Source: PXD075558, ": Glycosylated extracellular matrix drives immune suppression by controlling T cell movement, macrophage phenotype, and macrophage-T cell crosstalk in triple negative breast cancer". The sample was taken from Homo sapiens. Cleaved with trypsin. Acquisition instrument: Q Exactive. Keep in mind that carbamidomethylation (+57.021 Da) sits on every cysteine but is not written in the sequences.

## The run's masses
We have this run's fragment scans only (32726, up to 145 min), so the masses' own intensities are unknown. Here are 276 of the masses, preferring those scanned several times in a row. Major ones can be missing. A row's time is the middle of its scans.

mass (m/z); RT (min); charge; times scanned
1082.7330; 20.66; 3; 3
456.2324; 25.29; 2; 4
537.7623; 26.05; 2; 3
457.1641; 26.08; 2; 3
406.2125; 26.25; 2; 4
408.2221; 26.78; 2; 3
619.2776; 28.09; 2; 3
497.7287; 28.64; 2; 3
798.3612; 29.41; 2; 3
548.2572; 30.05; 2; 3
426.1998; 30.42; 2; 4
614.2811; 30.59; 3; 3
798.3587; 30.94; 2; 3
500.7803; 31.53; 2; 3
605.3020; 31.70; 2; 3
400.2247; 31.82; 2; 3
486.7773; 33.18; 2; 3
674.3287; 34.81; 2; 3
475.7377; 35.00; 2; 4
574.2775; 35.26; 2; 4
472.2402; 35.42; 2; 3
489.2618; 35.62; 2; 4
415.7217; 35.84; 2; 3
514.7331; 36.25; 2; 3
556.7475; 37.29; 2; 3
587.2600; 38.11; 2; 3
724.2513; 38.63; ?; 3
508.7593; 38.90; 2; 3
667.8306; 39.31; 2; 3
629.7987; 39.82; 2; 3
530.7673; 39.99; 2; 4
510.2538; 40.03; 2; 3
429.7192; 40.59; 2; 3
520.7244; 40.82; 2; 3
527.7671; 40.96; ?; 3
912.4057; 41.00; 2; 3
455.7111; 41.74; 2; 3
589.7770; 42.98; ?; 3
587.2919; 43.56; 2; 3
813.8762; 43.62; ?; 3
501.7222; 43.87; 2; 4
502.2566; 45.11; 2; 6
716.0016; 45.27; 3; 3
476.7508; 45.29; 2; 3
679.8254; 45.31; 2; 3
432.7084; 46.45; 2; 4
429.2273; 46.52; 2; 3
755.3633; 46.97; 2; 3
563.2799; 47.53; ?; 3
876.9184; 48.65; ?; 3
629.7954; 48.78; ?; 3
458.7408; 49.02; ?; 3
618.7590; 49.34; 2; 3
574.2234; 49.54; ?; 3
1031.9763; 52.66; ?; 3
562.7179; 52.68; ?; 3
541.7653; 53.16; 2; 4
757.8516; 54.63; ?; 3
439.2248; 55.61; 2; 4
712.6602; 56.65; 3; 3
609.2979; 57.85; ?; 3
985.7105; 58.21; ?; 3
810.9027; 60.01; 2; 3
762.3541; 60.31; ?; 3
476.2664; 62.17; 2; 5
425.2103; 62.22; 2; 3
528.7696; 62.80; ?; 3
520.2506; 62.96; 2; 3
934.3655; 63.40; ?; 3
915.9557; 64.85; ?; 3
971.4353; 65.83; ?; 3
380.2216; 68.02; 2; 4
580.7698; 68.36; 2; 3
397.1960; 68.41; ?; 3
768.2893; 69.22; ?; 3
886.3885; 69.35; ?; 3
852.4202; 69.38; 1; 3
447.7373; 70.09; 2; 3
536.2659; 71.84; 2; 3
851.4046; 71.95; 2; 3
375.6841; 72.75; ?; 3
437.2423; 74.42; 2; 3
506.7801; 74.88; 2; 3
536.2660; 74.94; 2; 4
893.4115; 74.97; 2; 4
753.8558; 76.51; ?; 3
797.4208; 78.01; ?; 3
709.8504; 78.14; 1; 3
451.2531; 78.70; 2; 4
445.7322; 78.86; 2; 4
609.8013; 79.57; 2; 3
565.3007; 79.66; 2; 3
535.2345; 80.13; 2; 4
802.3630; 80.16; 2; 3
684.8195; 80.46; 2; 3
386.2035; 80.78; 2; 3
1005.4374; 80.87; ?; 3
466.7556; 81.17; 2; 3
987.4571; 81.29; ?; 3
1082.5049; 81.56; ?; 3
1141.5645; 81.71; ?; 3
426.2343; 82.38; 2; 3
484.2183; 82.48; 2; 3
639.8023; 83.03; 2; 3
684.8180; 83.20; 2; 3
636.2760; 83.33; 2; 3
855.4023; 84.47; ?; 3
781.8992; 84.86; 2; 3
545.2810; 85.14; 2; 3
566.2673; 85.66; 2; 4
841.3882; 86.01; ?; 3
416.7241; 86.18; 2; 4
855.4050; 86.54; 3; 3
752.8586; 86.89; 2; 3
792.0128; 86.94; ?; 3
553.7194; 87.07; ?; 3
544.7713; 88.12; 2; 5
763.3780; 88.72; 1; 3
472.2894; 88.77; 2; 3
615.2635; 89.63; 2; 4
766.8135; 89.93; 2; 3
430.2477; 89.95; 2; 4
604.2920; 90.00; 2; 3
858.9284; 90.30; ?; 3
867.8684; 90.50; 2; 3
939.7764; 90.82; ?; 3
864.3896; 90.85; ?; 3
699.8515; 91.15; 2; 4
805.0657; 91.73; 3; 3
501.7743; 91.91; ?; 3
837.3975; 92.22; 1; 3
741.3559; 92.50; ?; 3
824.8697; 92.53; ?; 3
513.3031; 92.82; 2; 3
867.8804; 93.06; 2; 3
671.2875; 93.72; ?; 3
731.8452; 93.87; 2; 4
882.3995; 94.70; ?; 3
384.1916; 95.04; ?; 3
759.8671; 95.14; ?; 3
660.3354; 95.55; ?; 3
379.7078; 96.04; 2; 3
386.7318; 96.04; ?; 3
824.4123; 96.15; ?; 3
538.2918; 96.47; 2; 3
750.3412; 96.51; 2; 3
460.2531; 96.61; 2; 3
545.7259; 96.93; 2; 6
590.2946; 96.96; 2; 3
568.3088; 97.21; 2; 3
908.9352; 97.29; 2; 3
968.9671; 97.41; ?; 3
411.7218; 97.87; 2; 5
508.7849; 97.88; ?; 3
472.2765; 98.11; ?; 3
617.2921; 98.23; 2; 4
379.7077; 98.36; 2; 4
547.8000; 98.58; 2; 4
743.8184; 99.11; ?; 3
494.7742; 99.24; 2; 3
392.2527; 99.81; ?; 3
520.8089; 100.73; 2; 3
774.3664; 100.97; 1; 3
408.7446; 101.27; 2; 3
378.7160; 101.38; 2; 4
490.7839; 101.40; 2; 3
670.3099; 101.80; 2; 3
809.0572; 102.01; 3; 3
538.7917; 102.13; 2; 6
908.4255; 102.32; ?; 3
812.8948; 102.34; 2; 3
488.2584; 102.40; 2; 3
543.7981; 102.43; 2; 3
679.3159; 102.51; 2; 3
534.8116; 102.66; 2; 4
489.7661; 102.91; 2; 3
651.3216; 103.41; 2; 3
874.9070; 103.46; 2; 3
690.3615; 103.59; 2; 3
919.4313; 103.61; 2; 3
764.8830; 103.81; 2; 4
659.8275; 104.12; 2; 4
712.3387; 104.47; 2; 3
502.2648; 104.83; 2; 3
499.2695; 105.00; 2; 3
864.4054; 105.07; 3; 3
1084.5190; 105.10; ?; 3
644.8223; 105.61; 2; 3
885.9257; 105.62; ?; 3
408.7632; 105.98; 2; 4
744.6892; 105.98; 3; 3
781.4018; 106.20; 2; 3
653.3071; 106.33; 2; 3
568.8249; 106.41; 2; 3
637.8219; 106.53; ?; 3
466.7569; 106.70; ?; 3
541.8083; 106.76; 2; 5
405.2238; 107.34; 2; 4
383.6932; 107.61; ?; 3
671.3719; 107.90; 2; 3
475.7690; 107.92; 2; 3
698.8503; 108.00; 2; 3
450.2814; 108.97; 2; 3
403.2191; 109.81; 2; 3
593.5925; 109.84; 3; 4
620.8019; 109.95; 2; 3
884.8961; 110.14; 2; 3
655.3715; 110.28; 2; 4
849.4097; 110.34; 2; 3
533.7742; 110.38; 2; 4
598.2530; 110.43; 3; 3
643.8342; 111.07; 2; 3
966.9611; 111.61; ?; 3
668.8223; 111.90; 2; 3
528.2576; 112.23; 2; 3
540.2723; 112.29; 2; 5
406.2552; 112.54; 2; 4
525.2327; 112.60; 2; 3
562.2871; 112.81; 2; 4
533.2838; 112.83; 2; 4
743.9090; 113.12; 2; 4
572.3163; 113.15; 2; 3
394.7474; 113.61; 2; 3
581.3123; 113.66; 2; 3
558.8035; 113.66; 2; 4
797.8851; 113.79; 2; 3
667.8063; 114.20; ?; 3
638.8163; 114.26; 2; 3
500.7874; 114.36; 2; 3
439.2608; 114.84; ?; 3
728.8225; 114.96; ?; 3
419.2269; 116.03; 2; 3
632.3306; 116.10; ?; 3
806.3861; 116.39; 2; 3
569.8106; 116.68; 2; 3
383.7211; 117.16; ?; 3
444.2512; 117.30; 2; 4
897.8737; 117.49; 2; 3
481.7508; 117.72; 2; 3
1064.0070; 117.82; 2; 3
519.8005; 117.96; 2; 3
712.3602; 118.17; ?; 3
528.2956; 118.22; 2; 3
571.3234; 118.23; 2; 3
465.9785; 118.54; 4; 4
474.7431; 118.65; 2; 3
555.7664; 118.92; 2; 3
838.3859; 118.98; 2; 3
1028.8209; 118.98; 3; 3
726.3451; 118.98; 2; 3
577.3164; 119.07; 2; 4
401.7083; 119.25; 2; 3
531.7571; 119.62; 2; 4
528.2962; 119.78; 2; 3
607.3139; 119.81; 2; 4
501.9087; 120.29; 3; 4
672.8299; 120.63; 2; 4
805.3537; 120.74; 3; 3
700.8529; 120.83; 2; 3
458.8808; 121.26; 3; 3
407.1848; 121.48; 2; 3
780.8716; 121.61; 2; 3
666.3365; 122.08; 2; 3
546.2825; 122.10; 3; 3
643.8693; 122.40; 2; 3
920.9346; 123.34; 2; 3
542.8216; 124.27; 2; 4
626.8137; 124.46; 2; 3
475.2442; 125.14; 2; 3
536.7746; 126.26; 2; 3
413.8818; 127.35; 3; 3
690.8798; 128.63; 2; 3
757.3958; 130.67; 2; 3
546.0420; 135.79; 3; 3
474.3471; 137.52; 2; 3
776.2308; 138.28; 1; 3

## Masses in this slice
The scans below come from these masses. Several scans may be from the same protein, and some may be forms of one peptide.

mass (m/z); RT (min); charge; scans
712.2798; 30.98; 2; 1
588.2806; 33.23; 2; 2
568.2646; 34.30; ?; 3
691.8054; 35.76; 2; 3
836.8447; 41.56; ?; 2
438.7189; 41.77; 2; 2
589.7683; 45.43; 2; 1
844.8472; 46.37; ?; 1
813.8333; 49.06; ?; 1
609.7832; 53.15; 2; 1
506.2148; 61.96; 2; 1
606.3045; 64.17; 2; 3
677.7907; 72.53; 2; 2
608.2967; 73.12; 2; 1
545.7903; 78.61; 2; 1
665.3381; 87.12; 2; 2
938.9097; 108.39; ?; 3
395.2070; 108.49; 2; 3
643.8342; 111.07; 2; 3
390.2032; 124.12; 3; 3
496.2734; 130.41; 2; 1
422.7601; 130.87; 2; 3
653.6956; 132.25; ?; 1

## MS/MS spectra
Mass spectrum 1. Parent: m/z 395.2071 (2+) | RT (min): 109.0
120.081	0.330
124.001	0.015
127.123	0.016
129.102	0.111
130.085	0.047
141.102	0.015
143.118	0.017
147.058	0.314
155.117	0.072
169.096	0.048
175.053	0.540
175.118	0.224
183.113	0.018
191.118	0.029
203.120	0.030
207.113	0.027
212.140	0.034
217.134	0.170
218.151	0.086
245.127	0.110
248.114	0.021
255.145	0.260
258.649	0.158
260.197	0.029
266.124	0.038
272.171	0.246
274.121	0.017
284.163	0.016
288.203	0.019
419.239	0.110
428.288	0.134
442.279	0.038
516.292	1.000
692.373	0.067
Best hit: MAAPMLR, toss-up or NGTPFPR as its M+1 isotope, long shot
Protein: Glutamyl-tRNA(Gln) amidotransferase subunit B, mitochondrial (GATB, O75879), if the peptide is right
Annotation (top candidate): 175.118 (y1), 258.649 (y4^2), 274.121 (b3), 288.203 (y2), 419.239 (y3), 516.292 (y4)

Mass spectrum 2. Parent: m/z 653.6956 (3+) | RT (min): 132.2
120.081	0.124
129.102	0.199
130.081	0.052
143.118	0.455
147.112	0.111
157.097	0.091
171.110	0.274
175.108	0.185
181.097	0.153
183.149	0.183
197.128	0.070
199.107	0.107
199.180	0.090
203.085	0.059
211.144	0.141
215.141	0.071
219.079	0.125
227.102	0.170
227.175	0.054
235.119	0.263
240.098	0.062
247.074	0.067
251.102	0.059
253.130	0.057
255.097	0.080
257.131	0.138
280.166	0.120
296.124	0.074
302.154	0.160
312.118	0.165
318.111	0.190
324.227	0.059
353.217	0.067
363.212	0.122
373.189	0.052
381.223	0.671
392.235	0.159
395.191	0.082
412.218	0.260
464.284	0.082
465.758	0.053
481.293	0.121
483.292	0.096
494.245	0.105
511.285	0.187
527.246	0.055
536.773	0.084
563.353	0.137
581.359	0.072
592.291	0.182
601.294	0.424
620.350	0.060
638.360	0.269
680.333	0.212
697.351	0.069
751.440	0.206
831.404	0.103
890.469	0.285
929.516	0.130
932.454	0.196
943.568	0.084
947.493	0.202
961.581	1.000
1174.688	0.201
Best hit: GIMADPTVNVPLLGTVPHK, near certain
Protein: Wnt inhibitory factor 1 (WIF1, Q9Y5W5)
Annotation: 129.102 (y1-H2O), 143.118 (a2), 147.112 (y1), 171.110 (b2), 302.154 (b3), 318.111 (int MAD), 324.227 (int PLL), 363.212 (y3-H2O), 373.189 (b4), 381.223 (y3), 412.218 (int PTVN), 481.293 (y9^2), 511.285 (int PTVNV), 620.350 (y6-H2O), 638.360 (y6), 751.440 (y7), 943.568 (y9-H2O), 961.581 (y9), 1174.688 (y11)

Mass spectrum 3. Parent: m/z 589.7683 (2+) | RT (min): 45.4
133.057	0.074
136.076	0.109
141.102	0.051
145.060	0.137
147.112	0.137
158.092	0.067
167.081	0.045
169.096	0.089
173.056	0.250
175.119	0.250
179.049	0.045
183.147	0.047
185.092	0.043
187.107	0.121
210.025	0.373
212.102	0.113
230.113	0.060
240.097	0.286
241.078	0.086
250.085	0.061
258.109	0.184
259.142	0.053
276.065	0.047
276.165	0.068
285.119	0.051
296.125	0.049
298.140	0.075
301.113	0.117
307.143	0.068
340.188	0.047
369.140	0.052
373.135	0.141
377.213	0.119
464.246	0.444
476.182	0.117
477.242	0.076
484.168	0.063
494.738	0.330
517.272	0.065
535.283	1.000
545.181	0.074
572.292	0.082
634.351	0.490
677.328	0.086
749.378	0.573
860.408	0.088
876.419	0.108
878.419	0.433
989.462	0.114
Best hit: [+43.0058]-EQEDVASTTR, very likely
Protein: E3 UFM1-protein ligase 1 (UFL1, O94874)
Annotation: 145.060 (a1), 158.092 (y1-NH3), 173.056 (b1), 175.119 (y1), 230.113 (int QE-CO), 240.097 (int QE-H2O), 258.109 (int QE), 259.142 (y2-NH3), 276.165 (y2), 301.113 (b2), 373.135 (int QED), 377.213 (y3), 464.246 (y4), 494.738 (y9-H2O^2), 517.272 (y5-H2O), 535.283 (y5), 545.181 (b4), 634.351 (y6), 749.378 (y7), 860.408 (y8-H2O), 878.419 (y8)

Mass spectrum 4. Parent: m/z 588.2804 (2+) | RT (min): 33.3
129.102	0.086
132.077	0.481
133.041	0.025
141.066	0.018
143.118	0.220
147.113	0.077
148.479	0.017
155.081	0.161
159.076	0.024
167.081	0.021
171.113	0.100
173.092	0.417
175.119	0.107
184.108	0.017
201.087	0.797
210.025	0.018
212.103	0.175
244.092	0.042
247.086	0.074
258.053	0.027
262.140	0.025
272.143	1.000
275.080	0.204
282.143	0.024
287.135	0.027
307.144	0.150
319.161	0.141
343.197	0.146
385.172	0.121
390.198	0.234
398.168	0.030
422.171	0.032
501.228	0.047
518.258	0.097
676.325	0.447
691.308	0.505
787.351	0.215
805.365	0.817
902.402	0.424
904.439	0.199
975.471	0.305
Best hit: AEAVESAQAGDK, near certain
Protein: DNA replication licensing factor MCM6 (MCM6, Q14566)
Annotation: 129.102 (y1-H2O), 141.066 (int SA-H2O), 143.118 (int AV-CO), 147.113 (y1), 159.076 (int SA), 171.113 (int AV), 173.092 (a2), 201.087 (b2), 244.092 (int AGD), 262.140 (y2), 287.135 (int SAQ), 319.161 (y3), 390.198 (y4), 501.228 (y5-NH3), 518.258 (y5), 676.325 (y7), 787.351 (y8-H2O), 805.365 (y8), 904.439 (y9), 975.471 (y10)

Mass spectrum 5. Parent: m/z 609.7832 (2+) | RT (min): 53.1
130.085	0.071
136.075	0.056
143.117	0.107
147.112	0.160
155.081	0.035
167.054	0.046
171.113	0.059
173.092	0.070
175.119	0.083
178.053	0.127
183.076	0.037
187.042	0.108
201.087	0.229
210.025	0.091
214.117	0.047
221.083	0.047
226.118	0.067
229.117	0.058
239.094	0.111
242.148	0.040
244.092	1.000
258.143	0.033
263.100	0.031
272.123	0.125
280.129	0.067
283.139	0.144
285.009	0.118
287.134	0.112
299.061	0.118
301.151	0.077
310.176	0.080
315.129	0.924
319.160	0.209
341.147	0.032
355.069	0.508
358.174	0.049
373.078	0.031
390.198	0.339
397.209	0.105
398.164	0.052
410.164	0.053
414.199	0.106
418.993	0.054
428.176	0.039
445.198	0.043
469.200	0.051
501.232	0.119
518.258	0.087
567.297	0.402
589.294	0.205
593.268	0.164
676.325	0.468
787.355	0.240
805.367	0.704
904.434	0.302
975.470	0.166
Relative to scan 4, this peptide measures about 43.01 Da heavier. Shared peaks include that scan's y1, y3, y4, y5, y7, y8, y9 and y10. Moved by the same mass: scan 4's b2 to 244.092.
Best hit: [+43.0058]-AEAVESAQAGDK, very likely
Protein: DNA replication licensing factor MCM6 (MCM6, Q14566)
Annotation: 130.085 (y1-NH3), 143.117 (int AV-CO), 147.112 (y1), 171.113 (int AV), 173.092 (int EA-CO), 183.076 (int EA-H2O), 201.087 (int EA), 229.117 (int VE), 244.092 (b2), 287.134 (a3), 301.151 (y3-H2O), 315.129 (b3), 319.160 (y3), 358.174 (int SAQA), 390.198 (y4), 414.199 (b4), 501.232 (y5-NH3), 518.258 (y5), 589.294 (y6), 676.325 (y7), 787.355 (y8-H2O), 805.367 (y8), 904.434 (y9), 975.470 (y10)

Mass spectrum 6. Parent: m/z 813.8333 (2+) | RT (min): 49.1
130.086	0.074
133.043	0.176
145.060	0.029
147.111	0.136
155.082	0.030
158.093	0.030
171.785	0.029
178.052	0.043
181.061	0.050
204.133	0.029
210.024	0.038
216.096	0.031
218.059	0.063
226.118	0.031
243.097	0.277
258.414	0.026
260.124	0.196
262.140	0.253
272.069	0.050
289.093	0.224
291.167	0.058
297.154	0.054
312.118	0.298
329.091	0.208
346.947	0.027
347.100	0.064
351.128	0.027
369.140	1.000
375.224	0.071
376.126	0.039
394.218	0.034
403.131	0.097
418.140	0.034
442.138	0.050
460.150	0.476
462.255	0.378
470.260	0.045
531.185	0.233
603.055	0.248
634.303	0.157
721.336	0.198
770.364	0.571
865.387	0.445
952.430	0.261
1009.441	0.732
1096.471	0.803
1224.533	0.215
Best hit: [+42.0106]-AECGASGSGSSGDSLDK, near certain
Protein: 4'-phosphopantetheine phosphatase (PANK4, Q9NVE7)
Annotation: 130.086 (y1-NH3), 133.043 (immonium C(cam)), 145.060 (int SG), 147.111 (y1), 216.096 (int GAS), 218.059 (int CG), 243.097 (b2), 262.140 (y2), 289.093 (int CGA), 329.091 (int ECG-H2O), 347.100 (int ECG), 375.224 (y3), 376.126 (int CGAS), 403.131 (b3), 418.140 (int ECGA), 442.138 (b4-H2O), 460.150 (b4), 462.255 (y4), 531.185 (b5), 634.303 (y6), 721.336 (y7), 865.387 (y9), 952.430 (y10), 1009.441 (y11), 1096.471 (y12), 1224.533 (y14)

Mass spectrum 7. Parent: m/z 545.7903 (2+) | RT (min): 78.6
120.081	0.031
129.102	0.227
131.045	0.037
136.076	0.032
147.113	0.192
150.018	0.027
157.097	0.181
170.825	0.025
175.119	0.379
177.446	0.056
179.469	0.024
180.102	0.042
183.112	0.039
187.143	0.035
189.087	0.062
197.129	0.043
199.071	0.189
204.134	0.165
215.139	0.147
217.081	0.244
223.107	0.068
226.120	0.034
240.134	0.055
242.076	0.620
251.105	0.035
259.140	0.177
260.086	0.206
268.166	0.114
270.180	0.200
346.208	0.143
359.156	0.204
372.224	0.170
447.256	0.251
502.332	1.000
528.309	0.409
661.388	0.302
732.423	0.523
Best hit: [+43.0058]-SEVATLTAAGK, very likely
Protein: ATP synthase F(1) complex subunit gamma, mitochondrial (ATP5F1C, P36542)
Annotation: 129.102 (y1-H2O), 131.045 (b1), 147.113 (y1), 204.134 (y2), 242.076 (b2-H2O), 260.086 (b2), 346.208 (y4), 359.156 (b3), 447.256 (y5), 661.388 (y7), 732.423 (y8)

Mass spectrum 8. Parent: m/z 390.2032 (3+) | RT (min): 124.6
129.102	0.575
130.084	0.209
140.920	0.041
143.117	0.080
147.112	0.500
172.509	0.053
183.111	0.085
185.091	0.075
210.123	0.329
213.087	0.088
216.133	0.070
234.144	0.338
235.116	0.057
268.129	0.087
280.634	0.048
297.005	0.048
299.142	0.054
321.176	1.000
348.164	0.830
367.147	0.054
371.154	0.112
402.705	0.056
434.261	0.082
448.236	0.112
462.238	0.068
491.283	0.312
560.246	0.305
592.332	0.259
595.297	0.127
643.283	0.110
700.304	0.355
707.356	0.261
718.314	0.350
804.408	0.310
Best hit: QVHPDTGISSK, near certain
Protein: Histone H2B type 1-L (H2BC13, Q99880) (or a close relative)
Annotation: 129.102 (y1-H2O), 130.084 (y1-NH3), 147.112 (y1), 185.091 (int PD-CO), 210.123 (b2-H2O), 213.087 (int PD), 216.133 (y2-H2O), 234.144 (y2), 321.176 (y3), 348.164 (b3-NH3), 371.154 (int PDTG), 402.705 (y8^2), 434.261 (y4), 491.283 (y5), 560.246 (b5-NH3), 592.332 (y6), 707.356 (y7), 718.314 (b7-NH3), 804.408 (y8)

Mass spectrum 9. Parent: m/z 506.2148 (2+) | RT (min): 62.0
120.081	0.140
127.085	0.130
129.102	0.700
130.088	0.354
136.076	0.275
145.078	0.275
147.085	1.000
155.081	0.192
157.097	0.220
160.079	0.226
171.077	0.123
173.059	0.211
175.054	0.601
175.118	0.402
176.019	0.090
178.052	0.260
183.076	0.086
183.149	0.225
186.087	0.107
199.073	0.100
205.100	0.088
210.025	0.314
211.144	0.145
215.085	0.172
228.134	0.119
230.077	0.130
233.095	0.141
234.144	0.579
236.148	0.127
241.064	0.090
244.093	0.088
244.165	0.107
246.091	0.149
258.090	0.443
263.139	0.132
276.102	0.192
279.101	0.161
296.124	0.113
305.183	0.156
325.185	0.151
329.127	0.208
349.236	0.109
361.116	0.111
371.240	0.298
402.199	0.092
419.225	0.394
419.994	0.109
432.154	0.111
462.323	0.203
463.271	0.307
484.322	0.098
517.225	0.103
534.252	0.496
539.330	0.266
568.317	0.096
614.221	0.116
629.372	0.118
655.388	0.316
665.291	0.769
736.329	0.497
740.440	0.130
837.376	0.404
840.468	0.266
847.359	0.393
Best hit: [+43.0058]-MTAMDNASK, very likely
Protein: ATP synthase F(1) complex subunit gamma, mitochondrial (ATP5F1C, P36542)
Annotation: 129.102 (y1-H2O), 130.088 (y1-NH3), 175.054 (b1), 234.144 (y2), 258.090 (b2-H2O), 276.102 (b2), 305.183 (y3), 329.127 (b3-H2O), 361.116 (int MDN), 402.199 (y4-NH3), 419.225 (y4), 432.154 (int AMDN), 517.225 (y5-NH3), 534.252 (y5), 665.291 (y6), 736.329 (y7), 837.376 (y8)

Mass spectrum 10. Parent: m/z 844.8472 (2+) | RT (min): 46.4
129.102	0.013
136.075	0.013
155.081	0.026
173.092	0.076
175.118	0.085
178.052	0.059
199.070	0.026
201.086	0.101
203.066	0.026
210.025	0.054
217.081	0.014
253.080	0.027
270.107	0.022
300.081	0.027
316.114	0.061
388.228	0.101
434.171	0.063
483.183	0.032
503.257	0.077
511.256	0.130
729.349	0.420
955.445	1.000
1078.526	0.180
Best hit: AEDSDSEPEPEDNVR, near certain
Protein: 5'-3' exoribonuclease 2 (XRN2, Q9H0D6)
Annotation: 173.092 (a2), 175.118 (y1), 199.070 (int SE-H2O), 201.086 (b2), 203.066 (int DS), 217.081 (int SE), 316.114 (b3), 388.228 (y3), 503.257 (y4), 729.349 (y6), 955.445 (y8)

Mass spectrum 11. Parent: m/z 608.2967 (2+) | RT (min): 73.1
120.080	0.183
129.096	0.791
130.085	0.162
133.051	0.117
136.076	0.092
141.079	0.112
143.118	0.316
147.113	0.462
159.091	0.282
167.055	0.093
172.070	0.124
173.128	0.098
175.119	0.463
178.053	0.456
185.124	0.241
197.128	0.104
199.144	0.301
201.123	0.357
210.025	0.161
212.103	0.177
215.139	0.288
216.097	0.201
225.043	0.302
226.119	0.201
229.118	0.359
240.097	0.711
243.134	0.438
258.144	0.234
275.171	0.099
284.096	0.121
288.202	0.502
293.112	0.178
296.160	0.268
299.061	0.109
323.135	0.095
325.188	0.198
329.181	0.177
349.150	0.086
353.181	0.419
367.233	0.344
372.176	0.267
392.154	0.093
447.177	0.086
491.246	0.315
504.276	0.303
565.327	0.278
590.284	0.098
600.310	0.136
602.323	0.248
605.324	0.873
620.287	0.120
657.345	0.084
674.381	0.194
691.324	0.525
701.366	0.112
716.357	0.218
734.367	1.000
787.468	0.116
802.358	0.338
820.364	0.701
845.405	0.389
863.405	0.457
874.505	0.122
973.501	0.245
Best hit: [-17.0265]-QQLEETSEIR, near certain
Protein: Microtubule-actin cross-linking factor 1, isoforms 1/2/3/4/5 (MACF1, Q9UPN3)
Annotation: 175.119 (y1), 212.103 (a2), 240.097 (b2), 288.202 (y2), 325.188 (a3), 353.181 (b3), 372.176 (int LEE), 504.276 (y4), 605.324 (y5), 716.357 (y6-H2O), 734.367 (y6), 845.405 (y7-H2O), 863.405 (y7)

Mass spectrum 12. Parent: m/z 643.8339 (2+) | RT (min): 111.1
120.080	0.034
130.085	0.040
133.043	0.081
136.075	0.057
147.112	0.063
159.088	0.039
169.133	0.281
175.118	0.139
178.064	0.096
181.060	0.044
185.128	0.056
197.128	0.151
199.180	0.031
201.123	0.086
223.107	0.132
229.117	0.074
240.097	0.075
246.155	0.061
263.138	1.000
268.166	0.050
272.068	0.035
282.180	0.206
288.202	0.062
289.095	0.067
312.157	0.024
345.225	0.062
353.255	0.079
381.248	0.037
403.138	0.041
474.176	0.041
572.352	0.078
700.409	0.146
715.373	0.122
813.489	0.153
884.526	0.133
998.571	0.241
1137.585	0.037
Best hit: CQNALQQVVAR, near certain
Protein: Glutamine--fructose-6-phosphate aminotransferase [isomerizing] 1 (GFPT1, Q06210)
Annotation: 133.043 (a1), 175.118 (y1), 246.155 (y2), 272.068 (b2-NH3), 289.095 (b2), 345.225 (y3), 403.138 (b3), 474.176 (b4), 572.352 (y5), 700.409 (y6), 813.489 (y7), 884.526 (y8), 998.571 (y9)

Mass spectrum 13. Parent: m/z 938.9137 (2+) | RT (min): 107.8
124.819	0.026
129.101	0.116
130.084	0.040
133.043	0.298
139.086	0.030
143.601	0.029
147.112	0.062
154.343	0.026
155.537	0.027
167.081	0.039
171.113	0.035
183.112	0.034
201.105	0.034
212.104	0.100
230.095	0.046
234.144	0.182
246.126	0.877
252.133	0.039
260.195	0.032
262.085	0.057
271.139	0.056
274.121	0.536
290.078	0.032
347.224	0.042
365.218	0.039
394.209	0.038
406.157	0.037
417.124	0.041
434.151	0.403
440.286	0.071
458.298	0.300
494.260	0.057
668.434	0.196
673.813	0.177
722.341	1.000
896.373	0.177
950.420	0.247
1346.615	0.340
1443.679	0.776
Best hit: CICPPGLEGEQCEISK, very likely
Protein: Wnt inhibitory factor 1 (WIF1, Q9Y5W5)
Annotation: 129.101 (y1-H2O), 130.084 (y1-NH3), 133.043 (a1), 147.112 (y1), 171.113 (int GL), 234.144 (y2), 246.126 (a2), 252.133 (int PPG), 262.085 (int CE-CO), 274.121 (b2), 290.078 (int CE), 347.224 (y3), 365.218 (int PPGL), 406.157 (a3), 434.151 (b3), 494.260 (int PPGLE), 673.813 (y12^2), 722.341 (y13^2), 950.420 (y8), 1346.615 (y12), 1443.679 (y13)

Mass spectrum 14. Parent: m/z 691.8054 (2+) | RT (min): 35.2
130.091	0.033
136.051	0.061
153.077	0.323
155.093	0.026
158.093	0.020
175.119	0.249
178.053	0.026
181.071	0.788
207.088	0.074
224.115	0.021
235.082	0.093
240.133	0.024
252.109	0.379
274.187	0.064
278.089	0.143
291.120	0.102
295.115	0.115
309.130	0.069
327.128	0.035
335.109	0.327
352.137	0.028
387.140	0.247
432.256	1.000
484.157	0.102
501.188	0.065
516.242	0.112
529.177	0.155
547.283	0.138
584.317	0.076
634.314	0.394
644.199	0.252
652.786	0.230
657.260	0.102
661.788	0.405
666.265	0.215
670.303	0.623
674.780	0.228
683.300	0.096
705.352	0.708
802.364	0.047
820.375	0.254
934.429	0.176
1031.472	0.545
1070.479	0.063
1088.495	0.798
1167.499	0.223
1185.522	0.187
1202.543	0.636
Best hit: [+43.0058]-HNGPNDASDGTVR, very likely
Protein: Heterogeneous nuclear ribonucleoprotein H3 (HNRNPH3, P31942)
Annotation: 153.077 (a1), 158.093 (y1-NH3), 175.119 (y1), 181.071 (b1), 274.187 (y2), 278.089 (b2-NH3), 295.115 (b2), 327.128 (int PND), 335.109 (b3-NH3), 352.137 (b3), 432.256 (y4), 516.242 (y10^2), 547.283 (y5), 634.314 (y6), 683.300 (parent-NH3^2), 705.352 (y7), 802.364 (y8-H2O), 820.375 (y8), 934.429 (y9), 1031.472 (y10), 1070.479 (y11-H2O), 1088.495 (y11), 1185.522 (y12-NH3), 1202.543 (y12)

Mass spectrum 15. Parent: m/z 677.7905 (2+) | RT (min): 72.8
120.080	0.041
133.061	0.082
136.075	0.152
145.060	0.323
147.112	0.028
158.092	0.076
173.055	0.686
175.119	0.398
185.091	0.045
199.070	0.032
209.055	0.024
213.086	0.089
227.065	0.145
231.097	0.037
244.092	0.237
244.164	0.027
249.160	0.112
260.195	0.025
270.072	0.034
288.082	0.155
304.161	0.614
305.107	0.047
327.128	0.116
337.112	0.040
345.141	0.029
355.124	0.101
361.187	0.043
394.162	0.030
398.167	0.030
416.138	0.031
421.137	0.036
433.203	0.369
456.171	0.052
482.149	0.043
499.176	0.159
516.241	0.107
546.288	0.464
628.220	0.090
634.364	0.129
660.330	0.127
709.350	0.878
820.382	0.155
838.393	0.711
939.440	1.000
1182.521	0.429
Best hit: [+43.0058]-EDQTEYLEER, very likely
Protein: Heat shock protein HSP 90-beta (HSP90AB1, P08238) (or a close relative)
Annotation: 136.075 (immonium Y), 145.060 (a1), 158.092 (y1-NH3), 173.055 (b1), 175.119 (y1), 213.086 (int TE-H2O), 231.097 (int TE), 244.092 (int DQ), 270.072 (b2-H2O), 288.082 (b2), 304.161 (y2), 327.128 (int DQT-H2O), 345.141 (int DQT), 394.162 (int TEY), 416.138 (b3), 433.203 (y3), 499.176 (b4-H2O), 546.288 (y4), 628.220 (b5-H2O), 709.350 (y5), 820.382 (y6-H2O), 838.393 (y6), 939.440 (y7), 1182.521 (y9)

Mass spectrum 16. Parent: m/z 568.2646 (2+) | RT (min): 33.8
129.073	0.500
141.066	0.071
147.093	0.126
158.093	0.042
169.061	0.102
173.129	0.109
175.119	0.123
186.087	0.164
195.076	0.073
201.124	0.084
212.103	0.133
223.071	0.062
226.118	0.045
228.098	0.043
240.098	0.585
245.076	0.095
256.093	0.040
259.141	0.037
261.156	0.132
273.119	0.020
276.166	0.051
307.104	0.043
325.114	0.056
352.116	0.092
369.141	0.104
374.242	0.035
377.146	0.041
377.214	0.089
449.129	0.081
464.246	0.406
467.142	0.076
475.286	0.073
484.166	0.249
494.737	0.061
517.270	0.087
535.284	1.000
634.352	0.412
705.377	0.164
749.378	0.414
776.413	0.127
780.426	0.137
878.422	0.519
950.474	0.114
Relative to scan 3, this peptide measures about 43.01 Da lighter. Shared peaks include that scan's y1, y2, y3, y4, y5, y6, y7 and y8.
Best hit: EQEDVASTTR, near certain
Protein: E3 UFM1-protein ligase 1 (UFL1, O94874)
Annotation: 158.093 (y1-NH3), 175.119 (y1), 240.098 (b2-H2O), 245.076 (int ED), 259.141 (y2-NH3), 276.166 (y2), 369.141 (b3-H2O), 377.214 (y3), 464.246 (y4), 484.166 (b4-H2O), 494.737 (y9-H2O^2), 517.270 (y5-H2O), 535.284 (y5), 634.352 (y6), 749.378 (y7), 878.422 (y8)

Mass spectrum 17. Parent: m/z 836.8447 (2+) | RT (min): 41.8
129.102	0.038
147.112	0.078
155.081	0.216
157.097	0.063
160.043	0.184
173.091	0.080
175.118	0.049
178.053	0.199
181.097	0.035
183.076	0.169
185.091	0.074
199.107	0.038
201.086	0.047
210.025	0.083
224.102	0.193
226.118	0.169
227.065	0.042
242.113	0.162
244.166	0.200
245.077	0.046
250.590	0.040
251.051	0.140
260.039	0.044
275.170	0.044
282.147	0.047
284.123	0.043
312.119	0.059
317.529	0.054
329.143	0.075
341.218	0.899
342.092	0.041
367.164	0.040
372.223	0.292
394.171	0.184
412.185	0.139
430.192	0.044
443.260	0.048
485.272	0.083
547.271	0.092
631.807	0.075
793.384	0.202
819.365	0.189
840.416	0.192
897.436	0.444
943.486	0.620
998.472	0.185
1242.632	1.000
Best hit: EAEDDDTGPEEGSPPK, near certain
Protein: Trans-Golgi network integral membrane protein 2 (TGOLN2, O43493)
Annotation: 129.102 (y1-H2O), 147.112 (y1), 173.091 (a2), 183.076 (b2-H2O), 201.086 (b2), 244.166 (y2), 282.147 (int SPP), 284.123 (int GPE), 312.119 (b3-H2O), 341.218 (y3), 485.272 (y5), 840.416 (y8), 897.436 (y9), 998.472 (y10)
Probable second peptide in the scan: SPGSTPTTPTSSQAPQK, 2+, precursor 836.41. Ions: 185.091 (b2), 242.113 (b3), 275.170 (y2), 329.143 (b4), 372.223 (y3), 430.192 (b5), 443.260 (y4), 943.486 (y9), 1242.632 (y12)

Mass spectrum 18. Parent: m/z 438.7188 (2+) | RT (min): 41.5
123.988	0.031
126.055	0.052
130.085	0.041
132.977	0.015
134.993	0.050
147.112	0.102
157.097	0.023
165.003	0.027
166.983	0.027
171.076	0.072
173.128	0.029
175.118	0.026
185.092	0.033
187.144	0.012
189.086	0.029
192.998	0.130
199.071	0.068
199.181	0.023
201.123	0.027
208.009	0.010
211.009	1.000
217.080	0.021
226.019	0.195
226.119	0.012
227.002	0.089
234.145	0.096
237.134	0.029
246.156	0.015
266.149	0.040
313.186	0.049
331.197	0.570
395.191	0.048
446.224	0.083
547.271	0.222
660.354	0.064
Best hit: ESLTDPSK, near certain
Protein: Heat shock protein HSP 90-beta (HSP90AB1, P08238) (or a close relative)
Annotation: 130.085 (y1-NH3), 147.112 (y1), 157.097 (int PS-CO), 173.128 (int SL-CO), 185.092 (int PS), 189.086 (a2), 199.071 (b2-H2O), 201.123 (int SL), 217.080 (b2), 234.145 (y2), 313.186 (y3-H2O), 331.197 (y3), 446.224 (y4), 547.271 (y5), 660.354 (y6)

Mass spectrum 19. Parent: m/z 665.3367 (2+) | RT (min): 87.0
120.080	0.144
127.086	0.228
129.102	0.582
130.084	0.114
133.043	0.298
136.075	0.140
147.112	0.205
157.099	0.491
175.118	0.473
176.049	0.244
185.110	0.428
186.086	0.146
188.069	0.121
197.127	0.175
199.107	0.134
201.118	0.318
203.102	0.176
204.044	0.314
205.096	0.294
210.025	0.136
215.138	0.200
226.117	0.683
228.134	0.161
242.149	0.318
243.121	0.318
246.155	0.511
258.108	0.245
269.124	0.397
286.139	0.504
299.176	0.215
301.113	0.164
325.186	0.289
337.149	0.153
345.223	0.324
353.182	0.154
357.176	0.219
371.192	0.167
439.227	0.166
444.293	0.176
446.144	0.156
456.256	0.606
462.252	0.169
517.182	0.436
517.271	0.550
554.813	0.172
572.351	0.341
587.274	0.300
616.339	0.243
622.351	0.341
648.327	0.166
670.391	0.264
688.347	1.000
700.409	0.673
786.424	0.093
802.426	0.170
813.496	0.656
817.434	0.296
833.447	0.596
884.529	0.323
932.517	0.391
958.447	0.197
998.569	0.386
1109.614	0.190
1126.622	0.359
Against scan 12, this peptide measures about 43.01 Da heavier. Shared peaks include scan 12's y1, y2, y3, y5, y6, y7, y8 and y9. Moved by the same mass: that scan's b3 to 446.144, b4 to 517.182.
Best hit: [+43.0058]-CQNALQQVVAR, very likely
Protein: Glutamine--fructose-6-phosphate aminotransferase [isomerizing] 1 (GFPT1, Q06210)
Annotation: 133.043 (immonium C(cam)), 175.118 (y1), 176.049 (a1), 204.044 (b1), 246.155 (y2), 345.223 (y3), 444.293 (y4), 446.144 (b3), 517.182 (b4), 572.351 (y5), 700.409 (y6), 813.496 (y7), 884.529 (y8), 998.569 (y9), 1109.614 (y10-NH3), 1126.622 (y10)

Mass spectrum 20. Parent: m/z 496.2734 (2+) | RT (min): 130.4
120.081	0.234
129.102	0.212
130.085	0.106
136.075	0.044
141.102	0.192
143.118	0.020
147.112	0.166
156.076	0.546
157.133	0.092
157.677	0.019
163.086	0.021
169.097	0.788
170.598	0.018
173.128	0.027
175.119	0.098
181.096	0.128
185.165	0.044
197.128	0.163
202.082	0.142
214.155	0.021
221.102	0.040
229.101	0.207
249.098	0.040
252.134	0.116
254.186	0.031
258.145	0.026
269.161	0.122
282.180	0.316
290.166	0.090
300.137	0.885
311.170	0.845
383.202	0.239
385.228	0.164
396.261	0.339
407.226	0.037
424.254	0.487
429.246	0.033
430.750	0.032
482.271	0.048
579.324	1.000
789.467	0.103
Best hit: MPAIPVNIH, near certain
Protein: Wnt inhibitory factor 1 (WIF1, Q9Y5W5)
Annotation: 156.076 (y1), 229.101 (b2), 269.161 (y2), 282.180 (int PAI), 290.166 (y5^2), 300.137 (b3), 311.170 (int PVN), 383.202 (y3), 424.254 (int IPVN), 430.750 (y8^2), 482.271 (y4), 579.324 (y5)

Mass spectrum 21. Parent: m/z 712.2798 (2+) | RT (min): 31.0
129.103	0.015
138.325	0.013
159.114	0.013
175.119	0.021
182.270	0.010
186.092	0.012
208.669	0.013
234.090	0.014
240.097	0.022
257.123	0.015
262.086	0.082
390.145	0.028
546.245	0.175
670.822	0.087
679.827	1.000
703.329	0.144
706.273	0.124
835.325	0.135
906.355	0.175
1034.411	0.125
Best hit: TCQQAECPGGCR, near certain
Protein: Wnt inhibitory factor 1 (WIF1, Q9Y5W5)
Annotation: 175.119 (y1), 234.090 (a2), 262.086 (b2), 390.145 (b3), 546.245 (y5), 706.273 (y6), 835.325 (y7), 906.355 (y8), 1034.411 (y9)

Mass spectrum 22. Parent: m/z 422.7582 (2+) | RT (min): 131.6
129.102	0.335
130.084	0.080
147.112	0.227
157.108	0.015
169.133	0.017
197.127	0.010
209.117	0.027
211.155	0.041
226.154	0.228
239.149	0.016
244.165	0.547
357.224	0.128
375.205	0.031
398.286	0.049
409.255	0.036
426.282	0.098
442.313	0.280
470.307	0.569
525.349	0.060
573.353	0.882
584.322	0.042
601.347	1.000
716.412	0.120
Best hit: RVTIMPK, near certain
Protein: Histone H3.3 (H3-3A, P84243) (or a close relative)
Annotation: 129.102 (y1-H2O), 130.084 (y1-NH3), 147.112 (y1), 226.154 (y2-H2O), 239.149 (b2-NH3), 244.165 (y2), 357.224 (b3), 375.205 (y3), 442.313 (a4), 470.307 (b4), 573.353 (a5), 584.322 (b5-NH3), 601.347 (b5)

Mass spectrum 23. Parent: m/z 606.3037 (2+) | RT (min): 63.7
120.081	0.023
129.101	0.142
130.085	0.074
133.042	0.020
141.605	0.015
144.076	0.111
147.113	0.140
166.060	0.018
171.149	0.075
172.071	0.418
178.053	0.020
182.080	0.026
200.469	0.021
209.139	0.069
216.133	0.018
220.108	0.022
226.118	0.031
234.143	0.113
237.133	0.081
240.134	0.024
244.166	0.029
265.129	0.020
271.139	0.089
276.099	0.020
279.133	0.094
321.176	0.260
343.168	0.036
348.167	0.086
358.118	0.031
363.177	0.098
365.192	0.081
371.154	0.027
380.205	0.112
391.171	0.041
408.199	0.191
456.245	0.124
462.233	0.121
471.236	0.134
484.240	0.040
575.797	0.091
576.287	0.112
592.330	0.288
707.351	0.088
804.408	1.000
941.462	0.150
Relative to scan 8, this peptide measures about 43.01 Da heavier. Shared peaks include that scan's y1, y2, y3, y6, y7 and y8.
Best hit: [+43.0058]-QVHPDTGISSK, very likely
Protein: Histone H2B type 1-L (H2BC13, Q99880) (or a close relative)
Annotation: 129.101 (y1-H2O), 130.085 (y1-NH3), 144.076 (a1), 147.113 (y1), 172.071 (b1), 209.139 (int VH-CO), 216.133 (y2-H2O), 234.143 (y2), 237.133 (int VH), 271.139 (b2), 321.176 (y3), 371.154 (int PDTG), 380.205 (a3), 391.171 (b3-NH3), 408.199 (b3), 462.233 (y9-H2O^2), 471.236 (y9^2), 484.240 (int PDTGI), 592.330 (y6), 707.351 (y7), 804.408 (y8), 941.462 (y9)

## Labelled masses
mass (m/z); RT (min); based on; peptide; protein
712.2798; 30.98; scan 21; TCQQAECPGGCR; WIF1
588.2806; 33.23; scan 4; AEAVESAQAGDK; MCM6
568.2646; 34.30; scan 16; EQEDVASTTR; UFL1
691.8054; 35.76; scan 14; [+43.0058]-HNGPNDASDGTVR; HNRNPH3
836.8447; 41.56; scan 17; EAEDDDTGPEEGSPPK; TGOLN2
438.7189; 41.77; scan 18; ESLTDPSK; HSP90AB1 (or a close relative)
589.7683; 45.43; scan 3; [+43.0058]-EQEDVASTTR; UFL1
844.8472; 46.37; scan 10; AEDSDSEPEPEDNVR; XRN2
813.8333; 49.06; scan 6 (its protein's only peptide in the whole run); [+42.0106]-AECGASGSGSSGDSLDK; PANK4 (rests on one peptide)
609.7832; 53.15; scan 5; [+43.0058]-AEAVESAQAGDK; MCM6
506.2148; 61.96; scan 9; [+43.0058]-MTAMDNASK; ATP5F1C
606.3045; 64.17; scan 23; [+43.0058]-QVHPDTGISSK; H2BC13 (or a close relative)
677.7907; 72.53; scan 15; [+43.0058]-EDQTEYLEER; HSP90AB1 (or a close relative)
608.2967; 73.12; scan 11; [-17.0265]-QQLEETSEIR; MACF1
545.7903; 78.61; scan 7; [+43.0058]-SEVATLTAAGK; ATP5F1C
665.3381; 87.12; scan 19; [+43.0058]-CQNALQQVVAR; GFPT1
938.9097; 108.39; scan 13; CICPPGLEGEQCEISK; WIF1
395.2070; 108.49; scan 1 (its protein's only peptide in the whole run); MAAPMLR (uncertain); GATB, if the peptide is right (rests on one peptide)
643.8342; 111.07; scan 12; CQNALQQVVAR; GFPT1
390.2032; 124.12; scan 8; QVHPDTGISSK; H2BC13 (or a close relative)
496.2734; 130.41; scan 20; MPAIPVNIH; WIF1
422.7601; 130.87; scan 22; RVTIMPK; H3-3A (or a close relative)
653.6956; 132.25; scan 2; GIMADPTVNVPLLGTVPHK; WIF1

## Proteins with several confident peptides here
- Scans 2, 13, 20 and 21: 4 peptides of Wnt inhibitory factor 1 (WIF1, Q9Y5W5). These scans cover residues 77-85, 112-130, 176-187 and 262-277 of its 379 residues.
- Scans 7 and 9: 2 peptides of ATP synthase F(1) complex subunit gamma, mitochondrial (ATP5F1C, P36542). These scans cover residues 116-126 and 254-262 of its 298 residues.
- Scans 15 and 18: 2 peptides of Heat shock protein HSP 90-beta (HSP90AB1, P08238). These scans cover residues 57-64 and 187-196 of its 724 residues. Each could also come from a close relative.